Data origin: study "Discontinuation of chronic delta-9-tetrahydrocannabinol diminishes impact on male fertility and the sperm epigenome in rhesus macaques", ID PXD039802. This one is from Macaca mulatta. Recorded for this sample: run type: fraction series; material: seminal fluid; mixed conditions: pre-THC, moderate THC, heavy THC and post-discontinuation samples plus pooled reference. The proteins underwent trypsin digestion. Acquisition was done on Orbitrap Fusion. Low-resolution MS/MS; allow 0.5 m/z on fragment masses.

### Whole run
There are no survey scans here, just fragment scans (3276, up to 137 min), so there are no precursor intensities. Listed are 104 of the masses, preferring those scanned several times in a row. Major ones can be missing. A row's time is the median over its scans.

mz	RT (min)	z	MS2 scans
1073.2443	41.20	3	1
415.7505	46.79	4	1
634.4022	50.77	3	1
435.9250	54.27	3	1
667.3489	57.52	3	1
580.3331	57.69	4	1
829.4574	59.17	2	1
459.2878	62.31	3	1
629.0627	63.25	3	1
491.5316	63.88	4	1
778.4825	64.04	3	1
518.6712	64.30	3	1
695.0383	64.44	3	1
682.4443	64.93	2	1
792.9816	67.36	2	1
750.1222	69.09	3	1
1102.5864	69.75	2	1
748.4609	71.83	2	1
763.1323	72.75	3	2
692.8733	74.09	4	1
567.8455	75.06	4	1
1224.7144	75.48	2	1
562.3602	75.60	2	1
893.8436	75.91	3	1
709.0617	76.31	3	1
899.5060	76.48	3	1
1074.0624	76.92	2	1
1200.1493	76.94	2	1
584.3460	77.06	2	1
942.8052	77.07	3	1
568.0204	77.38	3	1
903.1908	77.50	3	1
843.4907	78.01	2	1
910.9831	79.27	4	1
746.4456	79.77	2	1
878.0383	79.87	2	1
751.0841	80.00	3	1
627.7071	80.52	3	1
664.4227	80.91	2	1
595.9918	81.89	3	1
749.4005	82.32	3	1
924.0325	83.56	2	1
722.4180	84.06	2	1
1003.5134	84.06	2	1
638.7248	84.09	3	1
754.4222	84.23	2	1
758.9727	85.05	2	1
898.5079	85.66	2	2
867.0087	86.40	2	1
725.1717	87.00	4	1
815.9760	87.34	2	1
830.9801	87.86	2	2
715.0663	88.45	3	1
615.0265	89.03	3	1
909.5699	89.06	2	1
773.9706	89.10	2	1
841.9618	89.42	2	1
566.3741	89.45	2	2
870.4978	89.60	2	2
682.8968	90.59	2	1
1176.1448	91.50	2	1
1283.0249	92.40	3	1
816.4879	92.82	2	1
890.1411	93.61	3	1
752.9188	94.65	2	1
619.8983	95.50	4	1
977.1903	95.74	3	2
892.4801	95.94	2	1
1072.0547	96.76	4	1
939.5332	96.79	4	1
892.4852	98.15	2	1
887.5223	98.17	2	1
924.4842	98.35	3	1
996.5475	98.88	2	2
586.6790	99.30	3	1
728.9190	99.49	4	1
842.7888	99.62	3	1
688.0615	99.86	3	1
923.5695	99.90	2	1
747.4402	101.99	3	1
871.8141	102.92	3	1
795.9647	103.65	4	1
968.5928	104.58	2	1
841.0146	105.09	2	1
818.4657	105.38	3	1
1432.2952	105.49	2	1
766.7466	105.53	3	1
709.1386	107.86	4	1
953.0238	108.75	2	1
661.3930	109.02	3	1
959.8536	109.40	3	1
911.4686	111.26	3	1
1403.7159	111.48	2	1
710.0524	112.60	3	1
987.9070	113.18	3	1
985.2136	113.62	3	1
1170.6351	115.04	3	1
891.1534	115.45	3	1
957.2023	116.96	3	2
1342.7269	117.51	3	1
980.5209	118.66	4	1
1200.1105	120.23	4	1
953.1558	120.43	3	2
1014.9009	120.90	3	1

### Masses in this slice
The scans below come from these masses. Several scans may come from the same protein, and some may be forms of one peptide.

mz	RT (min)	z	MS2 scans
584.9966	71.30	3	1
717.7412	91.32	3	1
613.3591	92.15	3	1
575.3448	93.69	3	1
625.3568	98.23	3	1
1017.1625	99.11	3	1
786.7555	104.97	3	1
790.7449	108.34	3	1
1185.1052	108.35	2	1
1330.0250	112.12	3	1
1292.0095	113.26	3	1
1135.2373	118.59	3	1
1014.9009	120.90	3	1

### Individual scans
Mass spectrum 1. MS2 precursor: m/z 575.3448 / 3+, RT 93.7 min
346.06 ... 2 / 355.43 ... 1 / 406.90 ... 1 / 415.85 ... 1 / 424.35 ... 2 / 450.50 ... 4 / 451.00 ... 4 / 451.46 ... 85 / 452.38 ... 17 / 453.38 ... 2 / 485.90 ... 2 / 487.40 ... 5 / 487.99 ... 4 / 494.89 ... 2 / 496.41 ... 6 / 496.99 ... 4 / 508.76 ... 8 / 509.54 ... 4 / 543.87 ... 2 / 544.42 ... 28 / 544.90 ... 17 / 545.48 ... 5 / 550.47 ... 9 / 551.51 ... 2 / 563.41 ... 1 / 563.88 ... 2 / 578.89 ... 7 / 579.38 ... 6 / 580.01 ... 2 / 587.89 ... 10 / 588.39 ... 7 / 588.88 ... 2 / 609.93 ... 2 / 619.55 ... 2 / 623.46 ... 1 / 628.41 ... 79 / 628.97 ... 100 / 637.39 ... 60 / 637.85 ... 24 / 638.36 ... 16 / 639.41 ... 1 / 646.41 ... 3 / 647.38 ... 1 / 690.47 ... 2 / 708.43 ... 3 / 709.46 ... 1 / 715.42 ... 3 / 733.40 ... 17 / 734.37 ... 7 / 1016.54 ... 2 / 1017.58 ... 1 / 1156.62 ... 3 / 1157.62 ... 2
Rank 1: (+304.21)-LDLSPWASVK(+304.21)
ID confidence: very high
Ions assigned:
346.06 ... 2 ? / 355.43 ... 1 ? / 406.90 ... 1 ? / 415.85 ... 1 ? / 424.35 ... 2 ? / 450.50 ... 4 ? / 451.00 ... 4 ? / 451.46 ... 85 y1 / 452.38 ... 17 y1 13C / 453.38 ... 2 ? / 485.90 ... 2 ? / 487.40 ... 5 y6-18^2 / 487.99 ... 4 ? / 494.89 ... 2 ? / 496.41 ... 6 y6^2 / 496.99 ... 4 ? / 508.76 ... 8 b6^2 / 509.54 ... 4 ? / 543.87 ... 2 ? / 544.42 ... 28 b7^2 / 544.90 ... 17 ? / 545.48 ... 5 ? / 550.47 ... 9 y2 / 551.51 ... 2 y2 13C / 563.41 ... 1 ? / 563.88 ... 2 ? / 578.89 ... 7 b8-18^2 / 579.38 ... 6 ? / 580.01 ... 2 ? / 587.89 ... 10 ? / 588.39 ... 7 ? / 588.88 ... 2 ? / 609.93 ... 2 ? / 619.55 ... 2 y3-18 / 623.46 ... 1 ? / 628.41 ... 79 b9-18^2 or b3-18 / 628.97 ... 100 ? / 637.39 ... 60 ? / 637.85 ... 24 b9^2 / 638.36 ... 16 ? / 639.41 ... 1 ? / 646.41 ... 3 b3 / 647.38 ... 1 b3 13C / 690.47 ... 2 y4-18 / 708.43 ... 3 y4 / 709.46 ... 1 y4 13C / 715.42 ... 3 b4-18 / 733.40 ... 17 b4 / 734.37 ... 7 b4 13C / 1016.54 ... 2 b6 / 1017.58 ... 1 b6 13C / 1156.62 ... 3 b8-18 / 1157.62 ... 2 b8-18 13C

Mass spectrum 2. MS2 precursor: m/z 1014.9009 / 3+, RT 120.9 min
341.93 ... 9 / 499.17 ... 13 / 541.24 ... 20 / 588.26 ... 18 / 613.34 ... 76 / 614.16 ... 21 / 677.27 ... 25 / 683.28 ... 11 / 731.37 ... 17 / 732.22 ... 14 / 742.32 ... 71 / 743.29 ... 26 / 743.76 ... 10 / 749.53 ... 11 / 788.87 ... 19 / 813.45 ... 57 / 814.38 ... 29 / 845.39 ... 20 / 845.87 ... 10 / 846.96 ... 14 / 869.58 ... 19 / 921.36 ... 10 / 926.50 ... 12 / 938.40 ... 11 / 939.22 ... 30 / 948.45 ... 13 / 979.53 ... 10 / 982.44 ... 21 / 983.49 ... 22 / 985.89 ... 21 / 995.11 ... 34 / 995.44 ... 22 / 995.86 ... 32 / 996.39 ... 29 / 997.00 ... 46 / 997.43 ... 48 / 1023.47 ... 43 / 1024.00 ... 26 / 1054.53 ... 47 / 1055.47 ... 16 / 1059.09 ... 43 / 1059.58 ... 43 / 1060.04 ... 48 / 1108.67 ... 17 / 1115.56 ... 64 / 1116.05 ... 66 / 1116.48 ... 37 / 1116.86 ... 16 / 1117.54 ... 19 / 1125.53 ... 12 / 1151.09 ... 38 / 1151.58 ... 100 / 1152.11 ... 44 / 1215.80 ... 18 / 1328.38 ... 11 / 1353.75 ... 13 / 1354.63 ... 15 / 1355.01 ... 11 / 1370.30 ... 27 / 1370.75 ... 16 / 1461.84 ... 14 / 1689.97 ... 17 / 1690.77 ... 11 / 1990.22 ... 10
Rank 1: (+304.21)-LLGLYGTPDNIDIWIGAIAEPLVER
ID confidence: high
Ions assigned:
341.93 ... 9 ? / 499.17 ... 13 y4-17 or y9^2 / 541.24 ... 20 ? / 588.26 ... 18 b3 / 613.34 ... 76 y5 / 614.16 ... 21 y5 13C / 677.27 ... 25 y12^2 / 683.28 ... 11 ? / 731.37 ... 17 b11^2 / 732.22 ... 14 ? / 742.32 ... 71 y6 / 743.29 ... 26 y6 13C / 743.76 ... 10 ? / 749.53 ... 11 ? / 788.87 ... 19 b12^2 / 813.45 ... 57 y7 / 814.38 ... 29 y7 13C / 845.39 ... 20 b13^2 / 845.87 ... 10 ? / 846.96 ... 14 ? / 869.58 ... 19 ? / 921.36 ... 10 ? / 926.50 ... 12 y8 / 938.40 ... 11 b14^2 / 939.22 ... 30 ? / 948.45 ... 13 ? / 979.53 ... 10 y9-18 / 982.44 ... 21 ? / 983.49 ... 22 ? / 985.89 ... 21 ? / 995.11 ... 34 b15^2 / 995.44 ... 22 ? / 995.86 ... 32 ? / 996.39 ... 29 ? / 997.00 ... 46 ? / 997.43 ... 48 y9 / 1023.47 ... 43 b16^2 / 1024.00 ... 26 ? / 1054.53 ... 47 y10 / 1055.47 ... 16 y10 13C / 1059.09 ... 43 ? / 1059.58 ... 43 b17^2 / 1060.04 ... 48 ? / 1108.67 ... 17 ? / 1115.56 ... 64 ? / 1116.05 ... 66 b18^2 / 1116.48 ... 37 ? / 1116.86 ... 16 ? / 1117.54 ... 19 ? / 1125.53 ... 12 ? / 1151.09 ... 38 ? / 1151.58 ... 100 b19^2 / 1152.11 ... 44 ? / 1215.80 ... 18 b20^2 / 1328.38 ... 11 ? / 1353.75 ... 13 y12 / 1354.63 ... 15 ? / 1355.01 ... 11 ? / 1370.30 ... 27 b23^2 / 1370.75 ... 16 ? / 1461.84 ... 14 b11 / 1689.97 ... 17 b13 / 1690.77 ... 11 ? / 1990.22 ... 10 ?

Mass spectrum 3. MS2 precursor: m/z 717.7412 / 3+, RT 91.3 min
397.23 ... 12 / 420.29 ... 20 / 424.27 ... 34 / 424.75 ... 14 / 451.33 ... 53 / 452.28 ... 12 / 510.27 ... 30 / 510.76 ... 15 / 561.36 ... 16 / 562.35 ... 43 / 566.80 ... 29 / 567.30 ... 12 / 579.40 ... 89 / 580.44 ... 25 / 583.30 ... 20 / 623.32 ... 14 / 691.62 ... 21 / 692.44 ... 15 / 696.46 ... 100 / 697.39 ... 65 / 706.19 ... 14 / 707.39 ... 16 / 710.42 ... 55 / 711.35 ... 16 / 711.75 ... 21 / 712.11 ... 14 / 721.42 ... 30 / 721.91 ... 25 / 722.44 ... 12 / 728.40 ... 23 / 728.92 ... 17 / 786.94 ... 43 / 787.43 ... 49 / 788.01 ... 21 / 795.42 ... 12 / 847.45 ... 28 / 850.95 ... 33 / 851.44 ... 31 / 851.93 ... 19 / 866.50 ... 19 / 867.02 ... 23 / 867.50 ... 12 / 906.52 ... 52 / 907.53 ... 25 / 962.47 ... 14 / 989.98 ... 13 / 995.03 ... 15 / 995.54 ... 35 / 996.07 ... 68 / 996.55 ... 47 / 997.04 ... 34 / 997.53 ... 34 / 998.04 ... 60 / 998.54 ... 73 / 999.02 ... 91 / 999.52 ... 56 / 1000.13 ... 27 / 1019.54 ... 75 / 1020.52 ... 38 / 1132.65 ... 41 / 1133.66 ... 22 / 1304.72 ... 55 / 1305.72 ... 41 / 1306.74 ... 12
Rank 1: (+304.21)-DYLPILLGDHMQK(+304.21)
ID confidence: very high
Ions assigned:
397.23 ... 12 ? / 420.29 ... 20 b1 / 424.27 ... 34 y4^2 / 424.75 ... 14 ? / 451.33 ... 53 y1 / 452.28 ... 12 y1 13C / 510.27 ... 30 y6^2 or b6^2 / 510.76 ... 15 ? / 561.36 ... 16 y2-18 / 562.35 ... 43 ? / 566.80 ... 29 y7^2 or b7^2 / 567.30 ... 12 ? / 579.40 ... 89 y2 / 580.44 ... 25 y2 13C / 583.30 ... 20 b2 / 623.32 ... 14 y8^2 / 691.62 ... 21 ? / 692.44 ... 15 ? / 696.46 ... 100 b3 / 697.39 ... 65 ? / 706.19 ... 14 ? / 707.39 ... 16 ? / 710.42 ... 55 y3 / 711.35 ... 16 y3 13C / 711.75 ... 21 precursor-18^3 / 712.11 ... 14 ? / 721.42 ... 30 b10^2 / 721.91 ... 25 ? / 722.44 ... 12 ? / 728.40 ... 23 y10^2 / 728.92 ... 17 ? / 786.94 ... 43 b11^2 / 787.43 ... 49 ? / 788.01 ... 21 ? / 795.42 ... 12 ? / 847.45 ... 28 y4 / 850.95 ... 33 b12^2 / 851.44 ... 31 ? / 851.93 ... 19 ? / 866.50 ... 19 y12^2 / 867.02 ... 23 ? / 867.50 ... 12 ? / 906.52 ... 52 b5 / 907.53 ... 25 b5 13C / 962.47 ... 14 y5 / 989.98 ... 13 ? / 995.03 ... 15 ? / 995.54 ... 35 ? / 996.07 ... 68 ? / 996.55 ... 47 ? / 997.04 ... 34 ? / 997.53 ... 34 ? / 998.04 ... 60 ? / 998.54 ... 73 ? / 999.02 ... 91 ? / 999.52 ... 56 ? / 1000.13 ... 27 ? / 1019.54 ... 75 y6 / 1020.52 ... 38 y6 13C / 1132.65 ... 41 y7 / 1133.66 ... 22 y7 13C / 1304.72 ... 55 b9 / 1305.72 ... 41 b9 13C / 1306.74 ... 12 ?

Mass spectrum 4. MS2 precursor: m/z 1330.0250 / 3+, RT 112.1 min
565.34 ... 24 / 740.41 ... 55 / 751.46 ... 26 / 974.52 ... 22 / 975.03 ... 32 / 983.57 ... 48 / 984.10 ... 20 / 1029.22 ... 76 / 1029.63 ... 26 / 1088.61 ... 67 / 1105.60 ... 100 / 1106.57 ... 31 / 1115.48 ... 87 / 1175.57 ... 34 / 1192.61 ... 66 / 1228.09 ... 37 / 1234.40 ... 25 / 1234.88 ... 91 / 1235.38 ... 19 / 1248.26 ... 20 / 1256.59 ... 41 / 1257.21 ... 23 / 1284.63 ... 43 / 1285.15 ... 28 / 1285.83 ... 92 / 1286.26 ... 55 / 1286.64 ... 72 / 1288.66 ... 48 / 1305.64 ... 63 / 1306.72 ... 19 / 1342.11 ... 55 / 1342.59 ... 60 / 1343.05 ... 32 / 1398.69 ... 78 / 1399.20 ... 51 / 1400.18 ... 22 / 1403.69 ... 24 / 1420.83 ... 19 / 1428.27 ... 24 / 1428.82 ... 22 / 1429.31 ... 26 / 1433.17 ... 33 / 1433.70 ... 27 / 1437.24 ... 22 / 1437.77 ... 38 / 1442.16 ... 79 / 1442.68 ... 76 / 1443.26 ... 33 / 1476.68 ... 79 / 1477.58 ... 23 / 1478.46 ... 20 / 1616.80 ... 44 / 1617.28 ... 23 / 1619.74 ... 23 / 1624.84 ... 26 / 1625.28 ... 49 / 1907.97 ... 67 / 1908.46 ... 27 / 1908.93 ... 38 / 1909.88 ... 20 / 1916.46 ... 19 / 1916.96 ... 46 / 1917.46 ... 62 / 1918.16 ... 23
Rank 1: (+304.21)-ANSYPYDFVDC(+57.02)SAIDK(+304.21)LDLSPWASVK(+304.21)N
ID confidence: high
Ions assigned:
565.34 ... 24 y2 / 740.41 ... 55 b4 / 751.46 ... 26 y4 / 974.52 ... 22 ? / 975.03 ... 32 ? / 983.57 ... 48 y12^2 / 984.10 ... 20 ? / 1029.22 ... 76 ? / 1029.63 ... 26 ? / 1088.61 ... 67 y7-17 or y14-18^2 / 1105.60 ... 100 y7 / 1106.57 ... 31 y7 13C / 1115.48 ... 87 b7 / 1175.57 ... 34 ? / 1192.61 ... 66 y8 / 1228.09 ... 37 b16^2 / 1234.40 ... 25 ? / 1234.88 ... 91 ? / 1235.38 ... 19 ? / 1248.26 ... 20 ? / 1256.59 ... 41 y17^2 / 1257.21 ... 23 ? / 1284.63 ... 43 b17^2 / 1285.15 ... 28 ? / 1285.83 ... 92 ? / 1286.26 ... 55 b26^3 / 1286.64 ... 72 ? / 1288.66 ... 48 ? / 1305.64 ... 63 y9 / 1306.72 ... 19 y9 13C / 1342.11 ... 55 ? / 1342.59 ... 60 b18^2 / 1343.05 ... 32 ? / 1398.69 ... 78 b19^2 / 1399.20 ... 51 ? / 1400.18 ... 22 ? / 1403.69 ... 24 y10-17 / 1420.83 ... 19 y10 / 1428.27 ... 24 y20-18^2 / 1428.82 ... 22 ? / 1429.31 ... 26 ? / 1433.17 ... 33 ? / 1433.70 ... 27 b20-17^2 or b20-18^2 / 1437.24 ... 22 ? / 1437.77 ... 38 y20^2 / 1442.16 ... 79 b20^2 / 1442.68 ... 76 ? / 1443.26 ... 33 ? / 1476.68 ... 79 b10 / 1477.58 ... 23 b10 13C / 1478.46 ... 20 ? / 1616.80 ... 44 ? / 1617.28 ... 23 ? / 1619.74 ... 23 b23^2 or b11-17 / 1624.84 ... 26 ? / 1625.28 ... 49 y23^2 / 1907.97 ... 67 b14 / 1908.46 ... 27 ? / 1908.93 ... 38 ? / 1909.88 ... 20 ? / 1916.46 ... 19 ? / 1916.96 ... 46 ? / 1917.46 ... 62 ? / 1918.16 ... 23 ?

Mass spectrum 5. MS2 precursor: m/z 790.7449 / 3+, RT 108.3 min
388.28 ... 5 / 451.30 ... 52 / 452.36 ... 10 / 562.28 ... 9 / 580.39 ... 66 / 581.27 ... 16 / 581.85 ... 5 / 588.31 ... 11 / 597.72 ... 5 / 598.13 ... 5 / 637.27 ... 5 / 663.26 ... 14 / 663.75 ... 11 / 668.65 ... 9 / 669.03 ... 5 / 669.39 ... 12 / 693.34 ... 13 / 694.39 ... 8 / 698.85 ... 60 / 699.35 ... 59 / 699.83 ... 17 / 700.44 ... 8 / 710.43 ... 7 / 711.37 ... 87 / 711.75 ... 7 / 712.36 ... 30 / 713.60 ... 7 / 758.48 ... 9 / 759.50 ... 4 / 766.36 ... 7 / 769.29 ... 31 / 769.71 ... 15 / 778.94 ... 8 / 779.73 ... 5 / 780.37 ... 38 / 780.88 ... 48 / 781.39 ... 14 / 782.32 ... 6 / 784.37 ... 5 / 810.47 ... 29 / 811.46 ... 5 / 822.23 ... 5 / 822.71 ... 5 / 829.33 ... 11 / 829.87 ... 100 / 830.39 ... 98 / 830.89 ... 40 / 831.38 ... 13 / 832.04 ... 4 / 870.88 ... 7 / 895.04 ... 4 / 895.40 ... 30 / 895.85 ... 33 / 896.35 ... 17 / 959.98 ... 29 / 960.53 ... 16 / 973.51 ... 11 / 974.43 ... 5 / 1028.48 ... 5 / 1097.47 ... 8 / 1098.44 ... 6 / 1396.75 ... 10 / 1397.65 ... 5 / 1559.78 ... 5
Rank 1: (+304.21)-LLYEC(+57.02)NPMAYVMEK(+304.21) as its M+1 isotope
ID confidence: very high
Ions assigned:
388.28 ... 5 ? / 451.30 ... 52 y1 / 452.36 ... 10 y1 13C / 562.28 ... 9 y2-18 / 580.39 ... 66 y2 / 581.27 ... 16 y2 13C / 581.85 ... 5 ? / 588.31 ... 11 y7^2 / 597.72 ... 5 ? / 598.13 ... 5 b7^2 / 637.27 ... 5 ? / 663.26 ... 14 b8^2 / 663.75 ... 11 ? / 668.65 ... 9 ? / 669.03 ... 5 ? / 669.39 ... 12 ? / 693.34 ... 13 y3-18 / 694.39 ... 8 ? / 698.85 ... 60 b9^2 / 699.35 ... 59 ? / 699.83 ... 17 ? / 700.44 ... 8 ? / 710.43 ... 7 ? / 711.37 ... 87 y3 / 711.75 ... 7 ? / 712.36 ... 30 ? / 713.60 ... 7 ? / 758.48 ... 9 ? / 759.50 ... 4 ? / 766.36 ... 7 ? / 769.29 ... 31 ? / 769.71 ... 15 ? / 778.94 ... 8 ? / 779.73 ... 5 ? / 780.37 ... 38 ? / 780.88 ... 48 b10^2 / 781.39 ... 14 ? / 782.32 ... 6 ? / 784.37 ... 5 ? / 810.47 ... 29 y4 / 811.46 ... 5 y4 13C / 822.23 ... 5 ? / 822.71 ... 5 ? / 829.33 ... 11 ? / 829.87 ... 100 b11^2 / 830.39 ... 98 ? / 830.89 ... 40 ? / 831.38 ... 13 ? / 832.04 ... 4 ? / 870.88 ... 7 ? / 895.04 ... 4 ? / 895.40 ... 30 ? / 895.85 ... 33 b12^2 / 896.35 ... 17 ? / 959.98 ... 29 b13^2 / 960.53 ... 16 ? / 973.51 ... 11 y5 / 974.43 ... 5 y5 13C / 1028.48 ... 5 ? / 1097.47 ... 8 b6 / 1098.44 ... 6 b6 13C / 1396.75 ... 10 b9 / 1397.65 ... 5 b9 13C / 1559.78 ... 5 b10

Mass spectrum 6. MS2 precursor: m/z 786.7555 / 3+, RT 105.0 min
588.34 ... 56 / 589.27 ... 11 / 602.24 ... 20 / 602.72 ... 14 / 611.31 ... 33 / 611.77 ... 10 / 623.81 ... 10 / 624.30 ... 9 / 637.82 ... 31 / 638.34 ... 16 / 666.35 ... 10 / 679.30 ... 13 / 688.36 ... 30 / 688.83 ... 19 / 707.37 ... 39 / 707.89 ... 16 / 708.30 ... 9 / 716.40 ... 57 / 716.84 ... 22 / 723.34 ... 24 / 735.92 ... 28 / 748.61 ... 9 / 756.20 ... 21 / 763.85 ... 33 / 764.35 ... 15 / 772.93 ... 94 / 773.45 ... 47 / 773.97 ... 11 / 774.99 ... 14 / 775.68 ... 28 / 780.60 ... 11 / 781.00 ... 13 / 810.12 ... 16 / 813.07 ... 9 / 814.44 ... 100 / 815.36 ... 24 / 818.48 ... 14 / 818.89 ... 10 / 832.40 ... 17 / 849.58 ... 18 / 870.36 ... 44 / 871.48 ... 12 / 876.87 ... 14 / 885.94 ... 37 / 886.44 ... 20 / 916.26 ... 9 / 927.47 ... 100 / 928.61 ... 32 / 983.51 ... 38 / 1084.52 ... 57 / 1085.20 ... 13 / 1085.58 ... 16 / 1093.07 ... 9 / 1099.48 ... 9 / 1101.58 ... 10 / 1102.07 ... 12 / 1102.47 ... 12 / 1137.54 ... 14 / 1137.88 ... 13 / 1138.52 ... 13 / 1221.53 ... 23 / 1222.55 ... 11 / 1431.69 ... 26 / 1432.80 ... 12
Rank 1: (+304.21)-GPEPELPLHTLFFNTWR
ID confidence: very high
Ions assigned:
588.34 ... 56 b3 / 589.27 ... 11 b3 13C / 602.24 ... 20 ? / 602.72 ... 14 ? / 611.31 ... 33 y9^2 / 611.77 ... 10 ? / 623.81 ... 10 ? / 624.30 ... 9 ? / 637.82 ... 31 b9^2 / 638.34 ... 16 ? / 666.35 ... 10 ? / 679.30 ... 13 b10-18^2 / 688.36 ... 30 b10^2 / 688.83 ... 19 ? / 707.37 ... 39 ? / 707.89 ... 16 ? / 708.30 ... 9 ? / 716.40 ... 57 y11^2 / 716.84 ... 22 ? / 723.34 ... 24 y5 / 735.92 ... 28 b11-18^2 / 748.61 ... 9 ? / 756.20 ... 21 ? / 763.85 ... 33 ? / 764.35 ... 15 ? / 772.93 ... 94 y12^2 / 773.45 ... 47 ? / 773.97 ... 11 ? / 774.99 ... 14 ? / 775.68 ... 28 ? / 780.60 ... 11 ? / 781.00 ... 13 precursor-18^3 / 810.12 ... 16 ? / 813.07 ... 9 ? / 814.44 ... 100 b5 / 815.36 ... 24 b5 13C / 818.48 ... 14 b12^2 / 818.89 ... 10 ? / 832.40 ... 17 ? / 849.58 ... 18 ? / 870.36 ... 44 y6 / 871.48 ... 12 y6 13C / 876.87 ... 14 ? / 885.94 ... 37 y14^2 / 886.44 ... 20 ? / 916.26 ... 9 ? / 927.47 ... 100 b6 / 928.61 ... 32 b6 13C / 983.51 ... 38 y7 / 1084.52 ... 57 y8 / 1085.20 ... 13 ? / 1085.58 ... 16 ? / 1093.07 ... 9 b16^2 / 1099.48 ... 9 ? / 1101.58 ... 10 ? / 1102.07 ... 12 ? / 1102.47 ... 12 ? / 1137.54 ... 14 b8 / 1137.88 ... 13 ? / 1138.52 ... 13 ? / 1221.53 ... 23 y9 / 1222.55 ... 11 y9 13C / 1431.69 ... 26 y11 / 1432.80 ... 12 y11 13C

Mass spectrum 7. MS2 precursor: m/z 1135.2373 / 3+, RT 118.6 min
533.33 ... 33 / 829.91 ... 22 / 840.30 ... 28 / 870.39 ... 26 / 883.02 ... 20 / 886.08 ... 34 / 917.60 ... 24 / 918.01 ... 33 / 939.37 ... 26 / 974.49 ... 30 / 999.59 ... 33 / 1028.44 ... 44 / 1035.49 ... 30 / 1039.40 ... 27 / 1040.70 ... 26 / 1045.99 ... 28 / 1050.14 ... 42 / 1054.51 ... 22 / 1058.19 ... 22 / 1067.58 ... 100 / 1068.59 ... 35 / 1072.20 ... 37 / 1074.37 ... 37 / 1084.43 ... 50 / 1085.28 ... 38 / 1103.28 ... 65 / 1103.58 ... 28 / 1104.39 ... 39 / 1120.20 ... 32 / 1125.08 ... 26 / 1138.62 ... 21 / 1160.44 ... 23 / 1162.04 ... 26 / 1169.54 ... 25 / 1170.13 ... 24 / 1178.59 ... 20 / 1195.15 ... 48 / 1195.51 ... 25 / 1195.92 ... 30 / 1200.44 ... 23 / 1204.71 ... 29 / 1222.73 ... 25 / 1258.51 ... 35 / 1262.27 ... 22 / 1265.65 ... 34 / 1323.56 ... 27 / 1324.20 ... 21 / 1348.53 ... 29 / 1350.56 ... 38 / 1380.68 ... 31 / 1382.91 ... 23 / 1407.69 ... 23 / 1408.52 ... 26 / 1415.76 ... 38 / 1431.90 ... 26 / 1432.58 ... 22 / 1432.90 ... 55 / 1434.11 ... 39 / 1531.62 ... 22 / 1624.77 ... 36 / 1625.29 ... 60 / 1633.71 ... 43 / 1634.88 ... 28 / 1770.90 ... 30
Against scan 6, the neutral mass is about 1045.45 Da heavier. Shared peaks include that scan's y6, y8, y11 and y14^2. Shifted by that mass: that scan's b3 to 1633.71 (b11 here).
Rank 1: (+304.21)-LDENYQPWGPEPELPLHTLFFNTWR
ID confidence: high
Ions assigned:
533.33 ... 33 b2 / 829.91 ... 22 ? / 840.30 ... 28 ? / 870.39 ... 26 y6 / 883.02 ... 20 ? / 886.08 ... 34 y14^2 / 917.60 ... 24 ? / 918.01 ... 33 ? / 939.37 ... 26 b5 / 974.49 ... 30 ? / 999.59 ... 33 ? / 1028.44 ... 44 ? / 1035.49 ... 30 b15^2 / 1039.40 ... 27 a6 / 1040.70 ... 26 ? / 1045.99 ... 28 ? / 1050.14 ... 42 ? / 1054.51 ... 22 ? / 1058.19 ... 22 ? / 1067.58 ... 100 b6 / 1068.59 ... 35 b6 13C / 1072.20 ... 37 ? / 1074.37 ... 37 ? / 1084.43 ... 50 y8 / 1085.28 ... 38 y8 13C / 1103.28 ... 65 ? / 1103.58 ... 28 ? / 1104.39 ... 39 ? / 1120.20 ... 32 ? / 1125.08 ... 26 ? / 1138.62 ... 21 ? / 1160.44 ... 23 ? / 1162.04 ... 26 ? / 1169.54 ... 25 y19^2 / 1170.13 ... 24 ? / 1178.59 ... 20 ? / 1195.15 ... 48 ? / 1195.51 ... 25 ? / 1195.92 ... 30 ? / 1200.44 ... 23 ? / 1204.71 ... 29 ? / 1222.73 ... 25 ? / 1258.51 ... 35 ? / 1262.27 ... 22 ? / 1265.65 ... 34 ? / 1323.56 ... 27 ? / 1324.20 ... 21 ? / 1348.53 ... 29 ? / 1350.56 ... 38 b8 / 1380.68 ... 31 ? / 1382.91 ... 23 ? / 1407.69 ... 23 b9 / 1408.52 ... 26 ? / 1415.76 ... 38 ? / 1431.90 ... 26 y11 / 1432.58 ... 22 ? / 1432.90 ... 55 ? / 1434.11 ... 39 ? / 1531.62 ... 22 ? / 1624.77 ... 36 ? / 1625.29 ... 60 ? / 1633.71 ... 43 b11 / 1634.88 ... 28 b11 13C / 1770.90 ... 30 y14

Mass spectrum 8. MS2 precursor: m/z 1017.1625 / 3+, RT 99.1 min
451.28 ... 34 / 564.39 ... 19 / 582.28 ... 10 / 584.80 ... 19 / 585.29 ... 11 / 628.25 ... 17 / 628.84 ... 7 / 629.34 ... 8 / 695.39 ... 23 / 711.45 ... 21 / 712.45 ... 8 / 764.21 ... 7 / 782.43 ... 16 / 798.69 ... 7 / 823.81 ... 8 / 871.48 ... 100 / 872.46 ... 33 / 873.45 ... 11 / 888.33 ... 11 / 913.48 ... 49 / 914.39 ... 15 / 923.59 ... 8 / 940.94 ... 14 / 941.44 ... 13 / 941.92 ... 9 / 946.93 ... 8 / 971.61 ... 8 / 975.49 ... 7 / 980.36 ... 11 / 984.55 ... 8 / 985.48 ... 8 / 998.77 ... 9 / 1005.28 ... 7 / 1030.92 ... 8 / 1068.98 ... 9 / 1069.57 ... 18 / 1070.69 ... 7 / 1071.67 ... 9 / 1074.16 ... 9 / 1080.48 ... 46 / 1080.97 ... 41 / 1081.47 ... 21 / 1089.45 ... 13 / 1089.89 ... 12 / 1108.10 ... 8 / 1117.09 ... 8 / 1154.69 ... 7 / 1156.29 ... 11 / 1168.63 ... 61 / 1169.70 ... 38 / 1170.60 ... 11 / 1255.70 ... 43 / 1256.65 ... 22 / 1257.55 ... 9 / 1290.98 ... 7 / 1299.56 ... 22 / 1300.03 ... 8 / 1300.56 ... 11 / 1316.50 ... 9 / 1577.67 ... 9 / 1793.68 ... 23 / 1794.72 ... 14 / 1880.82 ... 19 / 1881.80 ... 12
Rank 1: no reliable match

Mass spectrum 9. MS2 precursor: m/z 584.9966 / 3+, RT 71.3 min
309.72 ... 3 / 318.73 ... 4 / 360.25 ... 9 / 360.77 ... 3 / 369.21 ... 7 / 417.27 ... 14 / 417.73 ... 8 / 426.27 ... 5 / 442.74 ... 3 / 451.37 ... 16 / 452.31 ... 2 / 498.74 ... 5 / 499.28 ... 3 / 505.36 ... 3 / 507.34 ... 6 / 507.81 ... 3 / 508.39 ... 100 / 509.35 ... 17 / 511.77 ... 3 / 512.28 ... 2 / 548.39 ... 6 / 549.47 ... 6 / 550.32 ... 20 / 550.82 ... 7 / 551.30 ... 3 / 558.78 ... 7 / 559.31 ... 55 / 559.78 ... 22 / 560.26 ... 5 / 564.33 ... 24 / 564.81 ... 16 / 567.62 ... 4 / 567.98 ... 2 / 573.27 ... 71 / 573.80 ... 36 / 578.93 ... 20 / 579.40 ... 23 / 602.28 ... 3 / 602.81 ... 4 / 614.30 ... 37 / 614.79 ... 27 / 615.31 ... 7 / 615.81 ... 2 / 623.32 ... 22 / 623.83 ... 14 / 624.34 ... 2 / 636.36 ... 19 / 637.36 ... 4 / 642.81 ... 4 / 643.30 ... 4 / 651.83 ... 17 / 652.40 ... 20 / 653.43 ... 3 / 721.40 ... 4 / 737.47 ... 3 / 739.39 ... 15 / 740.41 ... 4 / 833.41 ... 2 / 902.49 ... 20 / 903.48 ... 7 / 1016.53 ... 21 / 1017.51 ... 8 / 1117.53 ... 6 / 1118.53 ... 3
Rank 1: (+304.21)-FGNDLHISNK(+304.21)
ID confidence: low
Ions assigned:
309.72 ... 3 ? / 318.73 ... 4 ? / 360.25 ... 9 ? / 360.77 ... 3 ? / 369.21 ... 7 ? / 417.27 ... 14 b5-18^2 / 417.73 ... 8 ? / 426.27 ... 5 b5^2 / 442.74 ... 3 ? / 451.37 ... 16 y1 / 452.31 ... 2 ? / 498.74 ... 5 ? / 499.28 ... 3 ? / 505.36 ... 3 ? / 507.34 ... 6 ? / 507.81 ... 3 ? / 508.39 ... 100 y6^2 / 509.35 ... 17 ? / 511.77 ... 3 ? / 512.28 ... 2 ? / 548.39 ... 6 y2-17 / 549.47 ... 6 ? / 550.32 ... 20 ? / 550.82 ... 7 ? / 551.30 ... 3 ? / 558.78 ... 7 ? / 559.31 ... 55 ? / 559.78 ... 22 ? / 560.26 ... 5 ? / 564.33 ... 24 ? / 564.81 ... 16 ? / 567.62 ... 4 ? / 567.98 ... 2 ? / 573.27 ... 71 ? / 573.80 ... 36 ? / 578.93 ... 20 ? / 579.40 ... 23 precursor-18^3 / 602.28 ... 3 ? / 602.81 ... 4 ? / 614.30 ... 37 ? / 614.79 ... 27 ? / 615.31 ... 7 ? / 615.81 ... 2 ? / 623.32 ... 22 b3 / 623.83 ... 14 ? / 624.34 ... 2 ? / 636.36 ... 19 ? / 637.36 ... 4 ? / 642.81 ... 4 ? / 643.30 ... 4 ? / 651.83 ... 17 b9^2 or y9^2 / 652.40 ... 20 y3 / 653.43 ... 3 y3 13C / 721.40 ... 4 b4-17 / 737.47 ... 3 ? / 739.39 ... 15 ? / 740.41 ... 4 ? / 833.41 ... 2 ? / 902.49 ... 20 y5 / 903.48 ... 7 y5 13C / 1016.53 ... 21 ? / 1017.51 ... 8 ? / 1117.53 ... 6 ? / 1118.53 ... 3 ?

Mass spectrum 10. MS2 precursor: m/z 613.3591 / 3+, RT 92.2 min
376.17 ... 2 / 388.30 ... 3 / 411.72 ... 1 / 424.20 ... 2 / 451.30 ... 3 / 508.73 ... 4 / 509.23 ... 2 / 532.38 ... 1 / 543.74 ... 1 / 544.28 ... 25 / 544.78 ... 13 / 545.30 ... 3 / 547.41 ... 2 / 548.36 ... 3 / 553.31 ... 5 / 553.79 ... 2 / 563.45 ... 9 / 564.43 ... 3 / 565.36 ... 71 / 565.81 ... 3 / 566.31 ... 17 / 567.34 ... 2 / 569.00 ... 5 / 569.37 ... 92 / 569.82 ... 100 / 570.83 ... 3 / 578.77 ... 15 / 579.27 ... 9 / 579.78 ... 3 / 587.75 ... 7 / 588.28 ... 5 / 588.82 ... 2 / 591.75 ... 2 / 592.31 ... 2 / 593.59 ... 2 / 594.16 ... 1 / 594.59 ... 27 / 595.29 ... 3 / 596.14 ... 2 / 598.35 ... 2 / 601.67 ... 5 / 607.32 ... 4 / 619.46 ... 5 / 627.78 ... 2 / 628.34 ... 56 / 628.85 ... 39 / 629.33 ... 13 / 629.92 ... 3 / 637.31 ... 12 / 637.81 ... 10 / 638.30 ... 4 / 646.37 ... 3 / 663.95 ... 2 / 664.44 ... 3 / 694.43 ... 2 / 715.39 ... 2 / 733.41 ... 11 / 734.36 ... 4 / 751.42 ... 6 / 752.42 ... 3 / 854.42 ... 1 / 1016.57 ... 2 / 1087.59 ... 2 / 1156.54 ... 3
Against scan 1, this peptide measures about 114.04 Da heavier. The peaks in common include that scan's b4, b6 and b6^2. Moved by the same mass, divided by the ion's charge: that scan's y1 to 565.36 (y2 here), y2 to 664.44 (y3 here), y6^2 to 553.31 (y7^2 here).
Rank 1: (+304.21)-LDLSPWASVK(+304.21)N
ID confidence: very high
Ions assigned:
376.17 ... 2 ? / 388.30 ... 3 ? / 411.72 ... 1 ? / 424.20 ... 2 ? / 451.30 ... 3 ? / 508.73 ... 4 b6^2 / 509.23 ... 2 ? / 532.38 ... 1 ? / 543.74 ... 1 ? / 544.28 ... 25 b7^2 or y7-18^2 / 544.78 ... 13 ? / 545.30 ... 3 ? / 547.41 ... 2 y2-18 / 548.36 ... 3 y2-17 / 553.31 ... 5 y7^2 / 553.79 ... 2 ? / 563.45 ... 9 ? / 564.43 ... 3 ? / 565.36 ... 71 y2 / 565.81 ... 3 ? / 566.31 ... 17 ? / 567.34 ... 2 ? / 569.00 ... 5 ? / 569.37 ... 92 ? / 569.82 ... 100 ? / 570.83 ... 3 ? / 578.77 ... 15 b8-18^2 / 579.27 ... 9 ? / 579.78 ... 3 ? / 587.75 ... 7 ? / 588.28 ... 5 ? / 588.82 ... 2 ? / 591.75 ... 2 ? / 592.31 ... 2 ? / 593.59 ... 2 ? / 594.16 ... 1 ? / 594.59 ... 27 ? / 595.29 ... 3 ? / 596.14 ... 2 ? / 598.35 ... 2 ? / 601.67 ... 5 ? / 607.32 ... 4 ? / 619.46 ... 5 ? / 627.78 ... 2 ? / 628.34 ... 56 b9-18^2 or b3-18 / 628.85 ... 39 ? / 629.33 ... 13 ? / 629.92 ... 3 ? / 637.31 ... 12 b9^2 / 637.81 ... 10 ? / 638.30 ... 4 ? / 646.37 ... 3 ? / 663.95 ... 2 ? / 664.44 ... 3 y3 / 694.43 ... 2 ? / 715.39 ... 2 b4-18 / 733.41 ... 11 b4 / 734.36 ... 4 b4 13C / 751.42 ... 6 y4 / 752.42 ... 3 y4 13C / 854.42 ... 1 ? / 1016.57 ... 2 b6 / 1087.59 ... 2 ? / 1156.54 ... 3 ?

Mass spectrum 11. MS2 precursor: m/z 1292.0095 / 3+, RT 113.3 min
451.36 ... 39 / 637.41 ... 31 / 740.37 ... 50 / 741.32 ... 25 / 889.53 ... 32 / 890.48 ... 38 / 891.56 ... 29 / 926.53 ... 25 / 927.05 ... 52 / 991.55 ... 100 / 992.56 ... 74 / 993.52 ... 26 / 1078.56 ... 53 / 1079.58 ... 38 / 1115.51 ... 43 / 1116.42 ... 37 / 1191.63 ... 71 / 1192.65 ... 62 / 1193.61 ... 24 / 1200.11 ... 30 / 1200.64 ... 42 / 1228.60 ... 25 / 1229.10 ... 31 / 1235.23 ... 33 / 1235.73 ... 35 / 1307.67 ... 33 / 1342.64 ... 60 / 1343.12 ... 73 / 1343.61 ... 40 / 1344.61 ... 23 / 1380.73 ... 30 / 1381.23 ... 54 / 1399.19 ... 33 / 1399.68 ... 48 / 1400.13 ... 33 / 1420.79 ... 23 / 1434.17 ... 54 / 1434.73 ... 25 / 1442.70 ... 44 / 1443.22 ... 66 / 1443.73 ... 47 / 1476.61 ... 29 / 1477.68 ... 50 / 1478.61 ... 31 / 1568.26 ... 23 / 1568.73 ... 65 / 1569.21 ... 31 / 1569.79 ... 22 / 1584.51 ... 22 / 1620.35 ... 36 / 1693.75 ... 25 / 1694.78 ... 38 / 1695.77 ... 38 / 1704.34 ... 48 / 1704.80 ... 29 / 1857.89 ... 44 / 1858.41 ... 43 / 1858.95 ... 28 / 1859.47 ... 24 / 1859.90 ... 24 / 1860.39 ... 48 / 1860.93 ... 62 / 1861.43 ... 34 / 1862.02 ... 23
Compared with scan 4, the neutral mass is about 114.05 Da lighter. The peaks in common include scan 4's b4, b7, b10, b18^2 and b19^2. Moved by the same mass: scan 4's y2 to 451.36 (y1 here), y4 to 637.41 (y3 here), y7 to 991.55 (y6 here), y8 to 1078.56 (y7 here), y9 to 1191.63 (y8 here).
Rank 1: (+304.21)-ANSYPYDFVDC(+57.02)SAIDK(+304.21)LDLSPWASVK(+304.21)
ID confidence: high
Ions assigned:
451.36 ... 39 y1 / 637.41 ... 31 y3 / 740.37 ... 50 b4 / 741.32 ... 25 b4 13C / 889.53 ... 32 ? / 890.48 ... 38 ? / 891.56 ... 29 ? / 926.53 ... 25 y11^2 / 927.05 ... 52 ? / 991.55 ... 100 y6 / 992.56 ... 74 y6 13C / 993.52 ... 26 ? / 1078.56 ... 53 y7 / 1079.58 ... 38 y7 13C / 1115.51 ... 43 b7 / 1116.42 ... 37 b7 13C / 1191.63 ... 71 y8 / 1192.65 ... 62 y8 13C / 1193.61 ... 24 ? / 1200.11 ... 30 y16^2 / 1200.64 ... 42 ? / 1228.60 ... 25 b16^2 / 1229.10 ... 31 ? / 1235.23 ... 33 ? / 1235.73 ... 35 ? / 1307.67 ... 33 ? / 1342.64 ... 60 b18^2 / 1343.12 ... 73 ? / 1343.61 ... 40 ? / 1344.61 ... 23 ? / 1380.73 ... 30 y19^2 / 1381.23 ... 54 ? / 1399.19 ... 33 b19^2 / 1399.68 ... 48 ? / 1400.13 ... 33 ? / 1420.79 ... 23 ? / 1434.17 ... 54 ? / 1434.73 ... 25 ? / 1442.70 ... 44 b20^2 / 1443.22 ... 66 ? / 1443.73 ... 47 ? / 1476.61 ... 29 b10 / 1477.68 ... 50 ? / 1478.61 ... 31 ? / 1568.26 ... 23 y22^2 / 1568.73 ... 65 ? / 1569.21 ... 31 ? / 1569.79 ... 22 ? / 1584.51 ... 22 ? / 1620.35 ... 36 ? / 1693.75 ... 25 ? / 1694.78 ... 38 ? / 1695.77 ... 38 ? / 1704.34 ... 48 ? / 1704.80 ... 29 ? / 1857.89 ... 44 ? / 1858.41 ... 43 ? / 1858.95 ... 28 ? / 1859.47 ... 24 ? / 1859.90 ... 24 ? / 1860.39 ... 48 ? / 1860.93 ... 62 ? / 1861.43 ... 34 ? / 1862.02 ... 23 ?

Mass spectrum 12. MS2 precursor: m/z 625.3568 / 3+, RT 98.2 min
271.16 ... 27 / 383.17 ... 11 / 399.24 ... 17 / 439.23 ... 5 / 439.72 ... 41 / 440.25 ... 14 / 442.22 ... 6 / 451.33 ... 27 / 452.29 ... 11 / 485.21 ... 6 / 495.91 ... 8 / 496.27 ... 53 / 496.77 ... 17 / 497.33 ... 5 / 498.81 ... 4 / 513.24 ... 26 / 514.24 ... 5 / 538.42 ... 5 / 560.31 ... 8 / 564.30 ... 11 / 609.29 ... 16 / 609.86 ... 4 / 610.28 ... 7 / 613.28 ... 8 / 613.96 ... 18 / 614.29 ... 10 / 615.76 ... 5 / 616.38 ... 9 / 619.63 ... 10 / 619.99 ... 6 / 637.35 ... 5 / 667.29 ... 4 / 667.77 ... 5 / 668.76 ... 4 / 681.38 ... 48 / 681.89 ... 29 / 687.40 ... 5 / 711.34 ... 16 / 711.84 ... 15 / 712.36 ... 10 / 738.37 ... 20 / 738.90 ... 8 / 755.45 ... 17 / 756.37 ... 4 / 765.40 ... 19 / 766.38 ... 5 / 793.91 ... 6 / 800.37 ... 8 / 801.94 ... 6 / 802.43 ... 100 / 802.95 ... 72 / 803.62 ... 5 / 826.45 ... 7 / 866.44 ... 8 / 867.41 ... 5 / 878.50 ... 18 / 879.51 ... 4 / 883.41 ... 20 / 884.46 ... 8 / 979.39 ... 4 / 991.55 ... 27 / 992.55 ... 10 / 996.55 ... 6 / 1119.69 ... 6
Rank 1: (+304.21)-M(+15.99)TC(+57.02)LGLSRPSK(+304.21)
ID confidence: low
Ions assigned:
271.16 ... 27 ? / 383.17 ... 11 ? / 399.24 ... 17 ? / 439.23 ... 5 ? / 439.72 ... 41 y5^2 / 440.25 ... 14 ? / 442.22 ... 6 b5^2 / 451.33 ... 27 y1 / 452.29 ... 11 ? / 485.21 ... 6 ? / 495.91 ... 8 ? / 496.27 ... 53 y6^2 / 496.77 ... 17 ? / 497.33 ... 5 ? / 498.81 ... 4 b6^2 / 513.24 ... 26 ? / 514.24 ... 5 ? / 538.42 ... 5 y2 / 560.31 ... 8 ? / 564.30 ... 11 ? / 609.29 ... 16 ? / 609.86 ... 4 ? / 610.28 ... 7 ? / 613.28 ... 8 ? / 613.96 ... 18 ? / 614.29 ... 10 ? / 615.76 ... 5 ? / 616.38 ... 9 ? / 619.63 ... 10 precursor-18^3 / 619.99 ... 6 ? / 637.35 ... 5 ? / 667.29 ... 4 ? / 667.77 ... 5 ? / 668.76 ... 4 ? / 681.38 ... 48 ? / 681.89 ... 29 ? / 687.40 ... 5 ? / 711.34 ... 16 ? / 711.84 ... 15 y10^2 / 712.36 ... 10 ? / 738.37 ... 20 ? / 738.90 ... 8 ? / 755.45 ... 17 ? / 756.37 ... 4 ? / 765.40 ... 19 ? / 766.38 ... 5 ? / 793.91 ... 6 ? / 800.37 ... 8 ? / 801.94 ... 6 ? / 802.43 ... 100 ? / 802.95 ... 72 ? / 803.62 ... 5 ? / 826.45 ... 7 b4 / 866.44 ... 8 ? / 867.41 ... 5 ? / 878.50 ... 18 y5 / 879.51 ... 4 y5 13C / 883.41 ... 20 b5 / 884.46 ... 8 b5 13C / 979.39 ... 4 ? / 991.55 ... 27 y6 / 992.55 ... 10 y6 13C / 996.55 ... 6 b6 / 1119.69 ... 6 ?

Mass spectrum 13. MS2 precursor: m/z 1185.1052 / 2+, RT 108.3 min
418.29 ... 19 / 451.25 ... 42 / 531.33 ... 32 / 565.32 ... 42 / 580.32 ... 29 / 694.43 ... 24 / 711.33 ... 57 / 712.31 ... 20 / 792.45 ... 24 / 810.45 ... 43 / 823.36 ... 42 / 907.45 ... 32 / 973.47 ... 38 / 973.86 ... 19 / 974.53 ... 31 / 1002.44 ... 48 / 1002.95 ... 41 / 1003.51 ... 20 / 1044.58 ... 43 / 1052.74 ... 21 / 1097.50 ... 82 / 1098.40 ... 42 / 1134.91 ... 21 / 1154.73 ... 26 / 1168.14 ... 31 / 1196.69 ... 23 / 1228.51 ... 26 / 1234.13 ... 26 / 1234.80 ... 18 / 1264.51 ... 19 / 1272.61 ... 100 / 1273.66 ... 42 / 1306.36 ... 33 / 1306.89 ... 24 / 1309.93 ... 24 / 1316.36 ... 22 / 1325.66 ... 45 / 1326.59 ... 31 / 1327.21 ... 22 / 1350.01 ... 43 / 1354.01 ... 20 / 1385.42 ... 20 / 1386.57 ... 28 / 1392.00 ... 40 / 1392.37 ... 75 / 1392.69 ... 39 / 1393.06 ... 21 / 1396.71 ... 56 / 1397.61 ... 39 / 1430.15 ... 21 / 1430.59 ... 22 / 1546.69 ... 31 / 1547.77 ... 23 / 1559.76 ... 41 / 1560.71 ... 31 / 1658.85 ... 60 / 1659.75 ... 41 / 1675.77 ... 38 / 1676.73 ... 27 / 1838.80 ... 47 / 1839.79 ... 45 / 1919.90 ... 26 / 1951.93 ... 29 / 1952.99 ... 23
Rank 1: (+304.21)-LLYEC(+57.02)NPMAYVMEK(+304.21)
ID confidence: high
Ions assigned:
418.29 ... 19 b1 / 451.25 ... 42 y1 / 531.33 ... 32 b2 / 565.32 ... 42 ? / 580.32 ... 29 y2 / 694.43 ... 24 b3 / 711.33 ... 57 y3 / 712.31 ... 20 y3 13C / 792.45 ... 24 y4-18 / 810.45 ... 43 y4 / 823.36 ... 42 b4 / 907.45 ... 32 ? / 973.47 ... 38 y5 / 973.86 ... 19 ? / 974.53 ... 31 ? / 1002.44 ... 48 ? / 1002.95 ... 41 ? / 1003.51 ... 20 ? / 1044.58 ... 43 y6 / 1052.74 ... 21 ? / 1097.50 ... 82 b6 / 1098.40 ... 42 b6 13C / 1134.91 ... 21 ? / 1154.73 ... 26 ? / 1168.14 ... 31 ? / 1196.69 ... 23 ? / 1228.51 ... 26 ? / 1234.13 ... 26 ? / 1234.80 ... 18 ? / 1264.51 ... 19 ? / 1272.61 ... 100 y8 / 1273.66 ... 42 y8 13C / 1306.36 ... 33 ? / 1306.89 ... 24 ? / 1309.93 ... 24 ? / 1316.36 ... 22 ? / 1325.66 ... 45 b8 / 1326.59 ... 31 b8 13C / 1327.21 ... 22 ? / 1350.01 ... 43 ? / 1354.01 ... 20 ? / 1385.42 ... 20 ? / 1386.57 ... 28 y9 / 1392.00 ... 40 ? / 1392.37 ... 75 ? / 1392.69 ... 39 ? / 1393.06 ... 21 ? / 1396.71 ... 56 b9 / 1397.61 ... 39 b9 13C / 1430.15 ... 21 ? / 1430.59 ... 22 ? / 1546.69 ... 31 y10 / 1547.77 ... 23 y10 13C / 1559.76 ... 41 b10 / 1560.71 ... 31 b10 13C / 1658.85 ... 60 b11 / 1659.75 ... 41 b11 13C / 1675.77 ... 38 y11 / 1676.73 ... 27 y11 13C / 1838.80 ... 47 y12 / 1839.79 ... 45 y12 13C / 1919.90 ... 26 ? / 1951.93 ... 29 y13 / 1952.99 ... 23 y13 13C

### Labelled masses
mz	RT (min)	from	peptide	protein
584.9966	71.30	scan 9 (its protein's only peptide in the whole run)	(+304.21)-FGNDLHISNK(+304.21) (uncertain)	DAPK1, if the peptide is right (rests on one peptide)
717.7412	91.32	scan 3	(+304.21)-DYLPILLGDHMQK(+304.21)	LPO
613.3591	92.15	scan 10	(+304.21)-LDLSPWASVK(+304.21)N	LPO
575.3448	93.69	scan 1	(+304.21)-LDLSPWASVK(+304.21)	LPO
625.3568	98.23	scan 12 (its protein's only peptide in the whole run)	(+304.21)-M(+15.99)TC(+57.02)LGLSRPSK(+304.21) (only a guess)	NAA40, if the peptide is right (rests on one peptide)
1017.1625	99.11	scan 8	unassigned	-
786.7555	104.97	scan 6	(+304.21)-GPEPELPLHTLFFNTWR	LPO
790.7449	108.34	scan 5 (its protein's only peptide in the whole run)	(+304.21)-LLYEC(+57.02)NPMAYVMEK(+304.21) as its M+1 isotope	FBP1 (rests on one peptide)
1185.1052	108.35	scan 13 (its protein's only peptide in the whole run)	(+304.21)-LLYEC(+57.02)NPMAYVMEK(+304.21)	FBP1 (rests on one peptide)
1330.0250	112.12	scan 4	(+304.21)-ANSYPYDFVDC(+57.02)SAIDK(+304.21)LDLSPWASVK(+304.21)N	LPO
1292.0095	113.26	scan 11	(+304.21)-ANSYPYDFVDC(+57.02)SAIDK(+304.21)LDLSPWASVK(+304.21)	LPO
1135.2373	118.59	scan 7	(+304.21)-LDENYQPWGPEPELPLHTLFFNTWR	LPO
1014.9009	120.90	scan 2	(+304.21)-LLGLYGTPDNIDIWIGAIAEPLVER	LPO

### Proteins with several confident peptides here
- Scans 1, 2, 3, 4, 6, 7, 10 and 11: 8 peptides of Lactoperoxidase (LPO, F7BAC5). These scans cover residues 428-440, 478-502, 597-621 and 686-712 of its 712 residues.